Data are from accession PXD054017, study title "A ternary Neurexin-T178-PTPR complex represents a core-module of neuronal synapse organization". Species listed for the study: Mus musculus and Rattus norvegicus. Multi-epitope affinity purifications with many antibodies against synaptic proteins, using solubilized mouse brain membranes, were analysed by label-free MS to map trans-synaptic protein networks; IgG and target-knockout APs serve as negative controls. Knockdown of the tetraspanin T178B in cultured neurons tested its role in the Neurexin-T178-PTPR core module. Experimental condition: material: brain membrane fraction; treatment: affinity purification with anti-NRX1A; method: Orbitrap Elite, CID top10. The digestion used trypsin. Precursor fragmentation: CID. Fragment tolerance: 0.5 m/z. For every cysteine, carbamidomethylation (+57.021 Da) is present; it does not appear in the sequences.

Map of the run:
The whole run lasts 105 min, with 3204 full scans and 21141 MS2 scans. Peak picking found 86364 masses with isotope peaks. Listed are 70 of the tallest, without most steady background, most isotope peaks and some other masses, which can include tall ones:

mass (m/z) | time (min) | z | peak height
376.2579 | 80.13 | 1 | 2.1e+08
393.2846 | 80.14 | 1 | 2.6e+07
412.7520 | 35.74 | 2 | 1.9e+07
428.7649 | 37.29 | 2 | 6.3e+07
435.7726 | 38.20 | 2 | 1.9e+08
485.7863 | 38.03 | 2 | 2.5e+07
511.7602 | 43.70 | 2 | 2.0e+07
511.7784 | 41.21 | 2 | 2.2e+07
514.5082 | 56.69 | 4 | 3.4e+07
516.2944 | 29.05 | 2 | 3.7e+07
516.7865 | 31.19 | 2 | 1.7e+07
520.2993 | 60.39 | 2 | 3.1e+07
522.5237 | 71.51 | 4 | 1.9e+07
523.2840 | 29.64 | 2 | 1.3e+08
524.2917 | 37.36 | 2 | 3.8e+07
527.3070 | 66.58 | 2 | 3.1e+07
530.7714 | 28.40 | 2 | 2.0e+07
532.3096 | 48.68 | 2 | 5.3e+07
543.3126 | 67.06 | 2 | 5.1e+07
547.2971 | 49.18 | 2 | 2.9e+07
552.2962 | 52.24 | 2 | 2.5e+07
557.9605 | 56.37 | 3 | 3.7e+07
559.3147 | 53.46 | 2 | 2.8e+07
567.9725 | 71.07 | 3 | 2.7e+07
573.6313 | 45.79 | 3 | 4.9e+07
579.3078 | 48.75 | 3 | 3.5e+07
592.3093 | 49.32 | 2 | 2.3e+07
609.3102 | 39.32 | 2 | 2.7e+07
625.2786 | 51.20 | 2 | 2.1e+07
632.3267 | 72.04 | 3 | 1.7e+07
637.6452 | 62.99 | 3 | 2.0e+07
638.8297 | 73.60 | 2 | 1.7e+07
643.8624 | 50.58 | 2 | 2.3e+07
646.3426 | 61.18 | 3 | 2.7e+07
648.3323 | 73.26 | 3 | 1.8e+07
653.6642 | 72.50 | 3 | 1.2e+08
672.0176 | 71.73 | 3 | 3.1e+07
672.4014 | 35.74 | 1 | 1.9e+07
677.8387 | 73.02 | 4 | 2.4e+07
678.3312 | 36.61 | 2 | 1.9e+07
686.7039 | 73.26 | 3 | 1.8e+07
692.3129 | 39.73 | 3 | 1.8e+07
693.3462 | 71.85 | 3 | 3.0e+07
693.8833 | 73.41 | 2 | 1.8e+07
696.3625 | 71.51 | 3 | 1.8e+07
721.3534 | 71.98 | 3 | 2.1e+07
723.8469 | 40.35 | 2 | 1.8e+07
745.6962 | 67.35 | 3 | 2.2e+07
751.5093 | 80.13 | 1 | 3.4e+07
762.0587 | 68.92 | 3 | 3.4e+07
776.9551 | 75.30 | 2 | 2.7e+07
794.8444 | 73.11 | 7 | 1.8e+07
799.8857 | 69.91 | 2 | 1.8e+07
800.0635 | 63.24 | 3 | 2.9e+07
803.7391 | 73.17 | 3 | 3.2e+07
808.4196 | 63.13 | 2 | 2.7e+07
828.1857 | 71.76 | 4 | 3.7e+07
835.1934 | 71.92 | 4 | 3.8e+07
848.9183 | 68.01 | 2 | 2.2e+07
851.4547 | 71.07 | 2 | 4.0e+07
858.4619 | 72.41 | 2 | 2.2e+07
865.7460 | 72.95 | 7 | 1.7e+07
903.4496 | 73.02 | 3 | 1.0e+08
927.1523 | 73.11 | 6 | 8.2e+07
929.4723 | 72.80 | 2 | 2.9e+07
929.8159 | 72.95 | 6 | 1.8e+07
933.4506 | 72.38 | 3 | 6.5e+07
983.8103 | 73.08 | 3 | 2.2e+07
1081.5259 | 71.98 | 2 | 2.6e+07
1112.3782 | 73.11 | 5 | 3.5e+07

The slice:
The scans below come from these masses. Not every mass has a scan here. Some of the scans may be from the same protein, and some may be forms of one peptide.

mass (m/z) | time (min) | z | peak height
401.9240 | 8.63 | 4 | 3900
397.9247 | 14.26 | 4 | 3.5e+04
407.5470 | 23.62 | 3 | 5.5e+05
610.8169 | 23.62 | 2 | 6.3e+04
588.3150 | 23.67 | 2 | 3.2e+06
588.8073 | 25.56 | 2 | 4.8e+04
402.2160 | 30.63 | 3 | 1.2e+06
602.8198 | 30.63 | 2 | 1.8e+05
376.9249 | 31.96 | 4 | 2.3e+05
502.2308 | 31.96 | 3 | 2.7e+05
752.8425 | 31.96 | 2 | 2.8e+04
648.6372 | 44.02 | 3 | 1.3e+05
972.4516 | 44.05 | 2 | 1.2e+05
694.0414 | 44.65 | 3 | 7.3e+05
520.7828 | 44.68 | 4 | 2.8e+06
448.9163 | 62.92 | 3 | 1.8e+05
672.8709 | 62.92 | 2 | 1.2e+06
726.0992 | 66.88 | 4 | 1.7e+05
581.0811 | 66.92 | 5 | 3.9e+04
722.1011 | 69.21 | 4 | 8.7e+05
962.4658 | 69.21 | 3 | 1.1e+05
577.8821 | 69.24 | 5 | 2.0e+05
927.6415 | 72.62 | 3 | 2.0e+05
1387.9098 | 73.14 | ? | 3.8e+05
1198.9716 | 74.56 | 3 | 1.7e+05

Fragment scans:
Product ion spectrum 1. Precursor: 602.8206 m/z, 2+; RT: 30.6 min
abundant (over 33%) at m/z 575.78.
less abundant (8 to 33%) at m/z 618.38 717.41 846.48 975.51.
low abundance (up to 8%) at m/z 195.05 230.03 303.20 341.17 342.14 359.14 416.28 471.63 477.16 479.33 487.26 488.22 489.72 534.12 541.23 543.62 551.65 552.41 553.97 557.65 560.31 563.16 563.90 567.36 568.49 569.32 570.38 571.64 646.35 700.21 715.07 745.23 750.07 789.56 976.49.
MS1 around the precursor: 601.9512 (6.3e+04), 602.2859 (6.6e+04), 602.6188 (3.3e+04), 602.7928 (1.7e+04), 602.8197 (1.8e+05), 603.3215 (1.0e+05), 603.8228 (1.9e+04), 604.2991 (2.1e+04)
Proposed peptide: TQEEVMALKR (0.99)
From: ERC protein 2 (Erc2, Q6PH08)
Fragment matches: b2 230.03; y2 303.20; y3 416.28; y8-H2O^2+ 479.33; y4 487.26; y9^2+ 552.41; y5 618.38; y6 717.41; y7 846.48; y8 975.51; y8 13C 976.49

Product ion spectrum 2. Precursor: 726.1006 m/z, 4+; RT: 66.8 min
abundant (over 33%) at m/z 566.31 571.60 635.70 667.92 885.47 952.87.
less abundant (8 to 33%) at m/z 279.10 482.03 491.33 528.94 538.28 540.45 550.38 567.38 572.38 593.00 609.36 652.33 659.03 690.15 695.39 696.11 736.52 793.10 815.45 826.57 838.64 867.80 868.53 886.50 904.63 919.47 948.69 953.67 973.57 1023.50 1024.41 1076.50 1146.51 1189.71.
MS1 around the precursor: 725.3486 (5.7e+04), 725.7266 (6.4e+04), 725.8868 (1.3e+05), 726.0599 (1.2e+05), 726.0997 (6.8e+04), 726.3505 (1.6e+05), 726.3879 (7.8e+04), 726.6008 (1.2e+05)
Proposed peptide: RREDSM(ox)VDNSQHLQIEELMNALEK (0.99)
From: ERC protein 2 (Erc2, Q6PH08)
Fragment matches: b4^2+ 279.10; b12^3+ 491.33; y14^3+ 566.31; b14^3+ 571.60; b11^2+ 667.92; b12^2+ 736.52; b13^2+ 793.10; b21^3+ 838.64; b15-H2O^2+ 904.63; b23^3+ 919.47; y9 1076.50; y10 1189.71

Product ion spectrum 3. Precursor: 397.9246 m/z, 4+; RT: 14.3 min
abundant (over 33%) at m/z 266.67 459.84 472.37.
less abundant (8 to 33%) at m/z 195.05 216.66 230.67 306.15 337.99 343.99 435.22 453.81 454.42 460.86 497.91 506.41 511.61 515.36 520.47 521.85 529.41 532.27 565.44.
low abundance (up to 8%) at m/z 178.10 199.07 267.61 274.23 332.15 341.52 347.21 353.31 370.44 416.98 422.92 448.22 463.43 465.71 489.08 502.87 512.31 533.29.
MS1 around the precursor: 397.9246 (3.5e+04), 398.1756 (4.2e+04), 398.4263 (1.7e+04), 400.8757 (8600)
Proposed peptide: GHQHSVCNHPEMR (0.99)
From: Protein ZNF365 (Znf365, Q8BG89)
Fragment matches: b2 195.05; b4^2+ 230.67; y4^2+ 266.67; b5^2+ 274.23; y2 306.15; y3 435.22; y7^2+ 472.37; y8^2+ 521.85; b9^2+ 529.41; y4 532.27; y4 13C 533.29; y9^2+ 565.44

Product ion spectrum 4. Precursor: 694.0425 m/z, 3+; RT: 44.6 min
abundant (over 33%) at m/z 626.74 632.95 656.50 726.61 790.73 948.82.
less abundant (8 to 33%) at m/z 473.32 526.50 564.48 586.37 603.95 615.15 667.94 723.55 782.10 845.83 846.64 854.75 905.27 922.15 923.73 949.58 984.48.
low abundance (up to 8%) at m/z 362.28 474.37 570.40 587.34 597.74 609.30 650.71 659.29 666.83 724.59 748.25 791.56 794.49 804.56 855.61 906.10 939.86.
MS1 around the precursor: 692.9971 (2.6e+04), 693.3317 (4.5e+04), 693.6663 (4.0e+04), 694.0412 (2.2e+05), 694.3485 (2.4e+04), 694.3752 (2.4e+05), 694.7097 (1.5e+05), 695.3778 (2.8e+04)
Proposed peptide: LASTQQSLAEKEAHLANLR (0.99)
From: ERC protein 2 (Erc2, Q6PH08)
Fragment matches: y6^2+ 362.28; y4 473.32; y4 13C 474.37; y9^2+ 526.50; y5 586.37; y5 13C 587.34; y16^3+ 603.95; y11^2+ 626.74; y17^3+ 632.95; y18^3+ 656.50; y6 723.55; y6 13C 724.59; y13^2+ 726.61; b14^2+ 748.25; y14^2+ 790.73; y7 794.49; b15^2+ 804.56; y15^2+ 854.75; y16^2+ 905.27; y8 923.73; y17^2+ 948.82; y18^2+ 984.48

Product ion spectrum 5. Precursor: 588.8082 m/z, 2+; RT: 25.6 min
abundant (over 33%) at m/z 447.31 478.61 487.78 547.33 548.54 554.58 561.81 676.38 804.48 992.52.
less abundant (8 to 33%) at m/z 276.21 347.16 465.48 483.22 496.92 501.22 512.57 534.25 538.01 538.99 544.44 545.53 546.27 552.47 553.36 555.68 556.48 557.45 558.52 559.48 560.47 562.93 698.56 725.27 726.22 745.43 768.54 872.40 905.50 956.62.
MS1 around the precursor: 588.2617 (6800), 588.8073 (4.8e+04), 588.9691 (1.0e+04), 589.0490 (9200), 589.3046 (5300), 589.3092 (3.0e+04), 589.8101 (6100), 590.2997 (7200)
Proposed peptide: LASTQQ(deam)SLAEK (0.98)
From: ERC protein 2 (Erc2, Q6PH08)
Fragment matches: y2 276.21; y3 347.16; b5-H2O 483.22; y9^2+ 496.92; b5 501.22; y5 547.33; y6 676.38; y7 804.48; y8 905.50; y9 992.52

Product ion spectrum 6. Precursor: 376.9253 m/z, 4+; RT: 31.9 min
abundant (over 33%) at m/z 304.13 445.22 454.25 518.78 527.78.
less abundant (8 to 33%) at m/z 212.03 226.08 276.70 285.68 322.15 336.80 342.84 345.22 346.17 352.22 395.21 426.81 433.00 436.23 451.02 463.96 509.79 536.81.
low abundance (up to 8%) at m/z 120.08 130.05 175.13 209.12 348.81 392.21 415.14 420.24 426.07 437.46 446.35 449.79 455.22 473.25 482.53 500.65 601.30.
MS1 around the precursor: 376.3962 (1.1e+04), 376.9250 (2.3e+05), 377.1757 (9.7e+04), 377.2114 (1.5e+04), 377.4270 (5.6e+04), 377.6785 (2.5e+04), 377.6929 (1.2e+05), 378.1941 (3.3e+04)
Proposed peptide: AHLEFSHSYEER (0.99)
From: Protein ZNF365 (Znf365, Q8BG89)
Fragment matches: imm. F 120.08; y1 175.13; b2 209.12; b4^2+ 226.08; y2 304.13; b3 322.15; y8^3+ or b9-H2O^3+ 352.22; y9^3+ or b10-H2O^3+ 395.21; y3-H2O 415.14; y3 or y10^3+ 433.00; b4 451.02; y7^2+ 454.25; y8^2+ 527.78; b9^2+ 536.81; b10^2+ 601.30

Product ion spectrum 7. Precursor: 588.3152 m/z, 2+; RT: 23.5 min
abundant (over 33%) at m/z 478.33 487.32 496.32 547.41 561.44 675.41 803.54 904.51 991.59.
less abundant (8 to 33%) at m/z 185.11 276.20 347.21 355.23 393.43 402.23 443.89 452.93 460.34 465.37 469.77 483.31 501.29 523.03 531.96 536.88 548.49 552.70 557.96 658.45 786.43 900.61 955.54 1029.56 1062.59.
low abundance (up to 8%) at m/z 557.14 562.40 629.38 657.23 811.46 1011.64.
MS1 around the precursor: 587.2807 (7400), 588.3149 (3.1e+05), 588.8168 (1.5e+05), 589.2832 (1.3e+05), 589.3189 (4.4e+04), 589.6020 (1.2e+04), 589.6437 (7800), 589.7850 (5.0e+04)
Compared with scan 5, this peptide measures about 0.99 Da lighter. The peaks in common include scan 5's b5, y2, y3 and y5.
Proposed peptide: LASTQQSLAEK (0.99)
From: ERC protein 2 (Erc2, Q6PH08)
Fragment matches: b2 185.11; y2 276.20; y3 347.21; b4-H2O 355.23; y7-H2O^2+ 393.43; y7^2+ 402.23; y8-H2O^2+ 443.89; y8^2+ 452.93; y4 460.34; b5-H2O 483.31; y9-H2O^2+ 487.32; y9^2+ 496.32; b5 501.29; y10-H2O^2+ 523.03; y10^2+ 531.96; y5 547.41; y5 13C 548.49; b6 629.38; y6-NH3 658.45; y6 675.41; y7-NH3 786.43; y7 803.54; b8-H2O 811.46; b9 900.61; y8 904.51; y9 991.59; b10-H2O 1011.64; b10 1029.56; y10 1062.59

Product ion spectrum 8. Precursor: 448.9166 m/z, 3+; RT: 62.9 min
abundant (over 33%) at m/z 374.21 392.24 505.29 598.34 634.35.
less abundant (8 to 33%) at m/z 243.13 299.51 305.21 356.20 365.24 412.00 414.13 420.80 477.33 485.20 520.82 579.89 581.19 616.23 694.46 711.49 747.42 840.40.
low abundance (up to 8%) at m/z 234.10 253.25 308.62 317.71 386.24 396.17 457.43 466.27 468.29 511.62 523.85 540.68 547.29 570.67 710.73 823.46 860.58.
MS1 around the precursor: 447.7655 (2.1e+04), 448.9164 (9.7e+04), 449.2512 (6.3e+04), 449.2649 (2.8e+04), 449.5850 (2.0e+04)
Proposed peptide: DANIALLELSASK (0.99)
From: ERC protein 2 (Erc2, Q6PH08)
Fragment matches: y2 234.10; b5^2+ 243.13; y5^2+ 253.25; b6^2+ 299.51; y3 305.21; y6-H2O^2+ 308.62; y6^2+ 317.71; b7^2+ 356.20; y7-H2O^2+ 365.24; y7^2+ 374.21; a4 386.24; y4 392.24; b4-H2O 396.17; b8-H2O^2+ 412.00; b4 414.13; b8^2+ 420.80; y9^2+ 466.27; b9^2+ 477.33; b5 485.20; y5 505.29; b10^2+ 520.82; b11-H2O^2+ 547.29; y11^2+ 579.89; b6 598.34; y6 634.35; b7 711.49; y7 747.42; b8-NH3 823.46; b8 840.40; y8 860.58

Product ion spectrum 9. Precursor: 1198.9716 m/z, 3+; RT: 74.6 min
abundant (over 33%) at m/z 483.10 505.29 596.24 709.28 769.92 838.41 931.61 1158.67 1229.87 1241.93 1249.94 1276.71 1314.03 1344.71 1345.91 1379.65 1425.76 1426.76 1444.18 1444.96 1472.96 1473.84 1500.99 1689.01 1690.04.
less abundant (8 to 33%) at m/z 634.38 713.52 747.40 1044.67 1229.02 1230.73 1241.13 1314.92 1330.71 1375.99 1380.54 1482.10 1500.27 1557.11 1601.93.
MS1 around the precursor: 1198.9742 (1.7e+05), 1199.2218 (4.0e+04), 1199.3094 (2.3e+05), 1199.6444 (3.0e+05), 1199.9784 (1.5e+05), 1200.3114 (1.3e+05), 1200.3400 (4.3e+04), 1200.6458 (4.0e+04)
Relative to scan 8, the neutral mass is about 2250.16 Da heavier. Shared peaks include that scan's y5, y6 and y7.
Proposed peptide: (pyro)-QLEEILEMKQEALLAAISEKDANIALLELSASK (0.99)
From: ERC protein 2 (Erc2, Q6PH08)
Fragment matches: b4 483.10; y5 505.29; b5 596.24; y6 634.38; b6 709.28; b12^2+ 713.52; y7 747.40; b13^2+ 769.92; b7 838.41; y9 931.61; y10 1044.67; y11 1158.67; y12 1229.87; y12 13C 1230.73; y24-NH3^2+ or y24-H2O^2+ 1241.13; y24^2+ 1249.94; y25^2+ 1314.03; y13 1344.71; y13 13C 1345.91; y26^2+ 1379.65; b12 1425.76; b12 13C 1426.76; y27^2+ 1444.18; y14 1472.96; y14 13C 1473.84; y28^2+ 1500.27; y29^2+ 1557.11; y15 1601.93; y16 1689.01; y16 13C 1690.04

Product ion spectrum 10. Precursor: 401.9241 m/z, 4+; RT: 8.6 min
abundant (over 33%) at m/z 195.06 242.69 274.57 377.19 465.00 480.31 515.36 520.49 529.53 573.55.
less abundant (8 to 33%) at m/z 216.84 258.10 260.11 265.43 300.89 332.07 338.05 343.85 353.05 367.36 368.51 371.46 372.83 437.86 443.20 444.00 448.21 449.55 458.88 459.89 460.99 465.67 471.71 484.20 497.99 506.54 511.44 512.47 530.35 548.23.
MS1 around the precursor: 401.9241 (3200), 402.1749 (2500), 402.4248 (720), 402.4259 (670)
Relative to scan 3, the neutral mass is about 16.00 Da heavier. The peaks in common include that scan's b2. Moved by the same mass, divided by the ion's charge: scan 3's y4 to 548.23, y7^2+ to 480.31, y9^2+ to 573.55.
Proposed peptide: GHQHSVCNHPEM(ox)R (0.90)
From: Protein ZNF365 (Znf365, Q8BG89)
Fragment matches: b2 195.06; y4^2+ or b5^2+ 274.57; b4-NH3 443.20; y7^2+ 480.31; b9^2+ or y8^2+ 529.53; y4 548.23; y9^2+ 573.55

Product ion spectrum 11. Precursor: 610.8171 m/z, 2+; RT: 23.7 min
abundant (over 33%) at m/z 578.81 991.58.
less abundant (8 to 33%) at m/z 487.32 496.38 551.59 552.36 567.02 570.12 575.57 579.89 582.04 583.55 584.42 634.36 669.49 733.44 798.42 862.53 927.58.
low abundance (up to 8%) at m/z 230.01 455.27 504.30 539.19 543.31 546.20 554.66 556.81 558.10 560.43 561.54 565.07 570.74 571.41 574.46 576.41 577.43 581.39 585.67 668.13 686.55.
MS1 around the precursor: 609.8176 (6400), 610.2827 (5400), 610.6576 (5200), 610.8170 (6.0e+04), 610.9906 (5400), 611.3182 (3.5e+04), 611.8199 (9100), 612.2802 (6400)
Compared with scan 1, this peptide measures about 15.99 Da heavier. The peaks in common include scan 1's b2 and y4. Moved by the same mass, divided by the ion's charge: scan 1's y5 to 634.36, y6 to 733.44, y7 to 862.53, y8 to 991.58, y9^2+ to 560.43.
Proposed peptide: TQEEVM(ox)ALKR (0.99)
From: ERC protein 2 (Erc2, Q6PH08)
Fragment matches: b2 230.01; y4 487.32; y8^2+ 496.38; y9^2+ 560.43; y5 634.36; y6 733.44; y7 862.53; y8 991.58

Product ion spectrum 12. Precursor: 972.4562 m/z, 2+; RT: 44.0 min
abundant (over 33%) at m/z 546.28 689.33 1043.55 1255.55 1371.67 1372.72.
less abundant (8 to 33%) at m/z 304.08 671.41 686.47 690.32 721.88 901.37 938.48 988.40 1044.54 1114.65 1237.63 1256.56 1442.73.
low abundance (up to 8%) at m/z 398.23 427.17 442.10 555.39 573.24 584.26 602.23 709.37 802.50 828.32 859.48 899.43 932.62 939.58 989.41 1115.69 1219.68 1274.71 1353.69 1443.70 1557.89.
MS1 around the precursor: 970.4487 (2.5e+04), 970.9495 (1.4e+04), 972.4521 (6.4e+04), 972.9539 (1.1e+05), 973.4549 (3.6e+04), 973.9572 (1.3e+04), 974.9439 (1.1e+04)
Proposed peptide: ADSLDAPCASPGLPTQDTK (0.99)
From: Protein ZNF365 (Znf365, Q8BG89)
Fragment matches: b6-H2O 555.39; b6 573.24; y6-H2O 671.41; y13^2+ 686.47; y6 689.33; y6 13C 690.32; y14^2+ 721.88; y7 802.50; y8 859.48; b9 901.37; y9-H2O 938.48; b10 988.40; b10 13C 989.41; y10 1043.55; y10 13C 1044.54; y11 1114.65; y11 13C 1115.69; b13-H2O 1237.63; b13 1255.55; y12 1274.71; y13-H2O 1353.69; y13 1371.67; y13 13C 1372.72; y14 1442.73; y14 13C 1443.70; y15 1557.89

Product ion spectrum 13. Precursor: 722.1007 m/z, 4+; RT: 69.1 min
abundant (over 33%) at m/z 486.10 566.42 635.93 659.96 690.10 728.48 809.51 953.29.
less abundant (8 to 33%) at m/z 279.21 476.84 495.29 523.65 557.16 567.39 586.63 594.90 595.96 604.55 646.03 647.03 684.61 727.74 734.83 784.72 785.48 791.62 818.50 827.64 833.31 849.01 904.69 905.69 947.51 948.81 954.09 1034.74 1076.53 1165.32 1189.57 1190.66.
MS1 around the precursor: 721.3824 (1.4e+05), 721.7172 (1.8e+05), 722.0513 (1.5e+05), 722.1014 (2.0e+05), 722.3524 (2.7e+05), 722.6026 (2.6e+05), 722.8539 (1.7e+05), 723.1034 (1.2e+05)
Relative to scan 2, this peptide measures about 16.00 Da lighter. Recurring here: scan 2's b4^2+, y9 and y10. Shifted by that mass, divided by the ion's charge: that scan's b11^2+ to 659.96, b12^2+ to 728.48, b12^3+ to 486.10, b21^3+ to 833.31.
Proposed peptide: RREDSMVDNSQHLQIEELMNALEK (0.99)
From: ERC protein 2 (Erc2, Q6PH08)
Fragment matches: b4^2+ 279.21; b12^3+ 486.10; b8^2+ 495.29; y13^3+ or b13^3+ 523.65; b4 557.16; b14^3+ or y14^3+ 566.42; b16^3+ 647.03; b11^2+ 659.96; b17^3+ 690.10; b12^2+ 728.48; y13^2+ or b13^2+ 784.72; b20^3+ 809.51; y7 818.50; b21^3+ 833.31; y8 947.51; y16^2+ 948.81; b17^2+ 1034.74; y9 1076.53; y20^2+ 1165.32; y10 1189.57

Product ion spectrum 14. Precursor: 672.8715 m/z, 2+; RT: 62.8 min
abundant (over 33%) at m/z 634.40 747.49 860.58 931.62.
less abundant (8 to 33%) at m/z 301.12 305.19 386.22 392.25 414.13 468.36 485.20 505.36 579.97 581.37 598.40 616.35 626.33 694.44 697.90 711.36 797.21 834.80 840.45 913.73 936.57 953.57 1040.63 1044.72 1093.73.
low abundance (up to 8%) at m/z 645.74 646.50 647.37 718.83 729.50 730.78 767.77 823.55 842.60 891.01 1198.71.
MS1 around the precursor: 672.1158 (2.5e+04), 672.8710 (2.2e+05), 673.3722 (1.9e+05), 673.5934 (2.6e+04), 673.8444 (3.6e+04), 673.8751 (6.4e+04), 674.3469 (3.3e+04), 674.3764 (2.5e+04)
The same neutral mass as scan 8, at another charge and at about the same time. Shared peaks include scan 8's b8, y3, y4, y5, y6, y7, y8 and y11^2+.
Proposed peptide: DANIALLELSASK (0.99)
From: ERC protein 2 (Erc2, Q6PH08)
Fragment matches: b3 301.12; y3 305.19; a4 386.22; y4 392.25; b4 414.13; b5-NH3 468.36; b5 485.20; y5 505.36; y11^2+ 579.97; b6-NH3 581.37; b6 598.40; y6-H2O 616.35; y6 634.40; b7-NH3 694.44; b7 711.36; y7-H2O 729.50; y7 747.49; b8-NH3 823.55; b8 840.45; y8-H2O 842.60; y8 860.58; y9 931.62; b9-NH3 936.57; b9 953.57; b10 1040.63; y10 1044.72; b11-H2O 1093.73; b12 1198.71

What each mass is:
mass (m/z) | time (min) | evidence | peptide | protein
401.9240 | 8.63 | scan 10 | GHQHSVCNHPEM(ox)R | Znf365
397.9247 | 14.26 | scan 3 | GHQHSVCNHPEMR | Znf365
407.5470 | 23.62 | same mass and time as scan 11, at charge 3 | TQEEVM(ox)ALKR | Erc2
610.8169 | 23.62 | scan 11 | TQEEVM(ox)ALKR | Erc2
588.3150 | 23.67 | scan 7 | LASTQQSLAEK | Erc2
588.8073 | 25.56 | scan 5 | LASTQQ(deam)SLAEK | Erc2
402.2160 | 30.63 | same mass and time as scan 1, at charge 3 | TQEEVMALKR | Erc2
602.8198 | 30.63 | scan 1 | TQEEVMALKR | Erc2
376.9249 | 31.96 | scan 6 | AHLEFSHSYEER | Znf365
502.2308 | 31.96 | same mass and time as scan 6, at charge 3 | AHLEFSHSYEER | Znf365
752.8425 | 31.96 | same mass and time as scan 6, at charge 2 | AHLEFSHSYEER | Znf365
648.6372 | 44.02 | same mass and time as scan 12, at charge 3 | ADSLDAPCASPGLPTQDTK | Znf365
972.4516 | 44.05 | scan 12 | ADSLDAPCASPGLPTQDTK | Znf365
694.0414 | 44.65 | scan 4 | LASTQQSLAEKEAHLANLR | Erc2
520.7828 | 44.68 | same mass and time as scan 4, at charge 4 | LASTQQSLAEKEAHLANLR | Erc2
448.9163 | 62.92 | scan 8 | DANIALLELSASK | Erc2
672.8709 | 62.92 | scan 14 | DANIALLELSASK | Erc2
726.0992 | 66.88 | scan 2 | RREDSM(ox)VDNSQHLQIEELMNALEK | Erc2
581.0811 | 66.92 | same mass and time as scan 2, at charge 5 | RREDSM(ox)VDNSQHLQIEELMNALEK | Erc2
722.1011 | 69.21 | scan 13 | RREDSMVDNSQHLQIEELMNALEK | Erc2
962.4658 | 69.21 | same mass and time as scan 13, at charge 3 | RREDSMVDNSQHLQIEELMNALEK | Erc2
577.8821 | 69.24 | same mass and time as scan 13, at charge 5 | RREDSMVDNSQHLQIEELMNALEK | Erc2
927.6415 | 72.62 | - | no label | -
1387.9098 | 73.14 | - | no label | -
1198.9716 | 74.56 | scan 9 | (pyro)-QLEEILEMKQEALLAAISEKDANIALLELSASK | Erc2

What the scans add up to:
- Scans 1, 2, 4, 5, 7, 8, 9, 11, 13 and 14: 6 peptides of ERC protein 2 (Erc2, Q6PH08). These scans cover residues 788-811, 823-841, 847-879 and 883-892 of its 957 residues.
- Scans 3, 6, 10 and 12: 3 peptides of Protein ZNF365 (Znf365, Q8BG89). These scans cover residues 45-56, 137-155 and 325-337 of its 408 residues.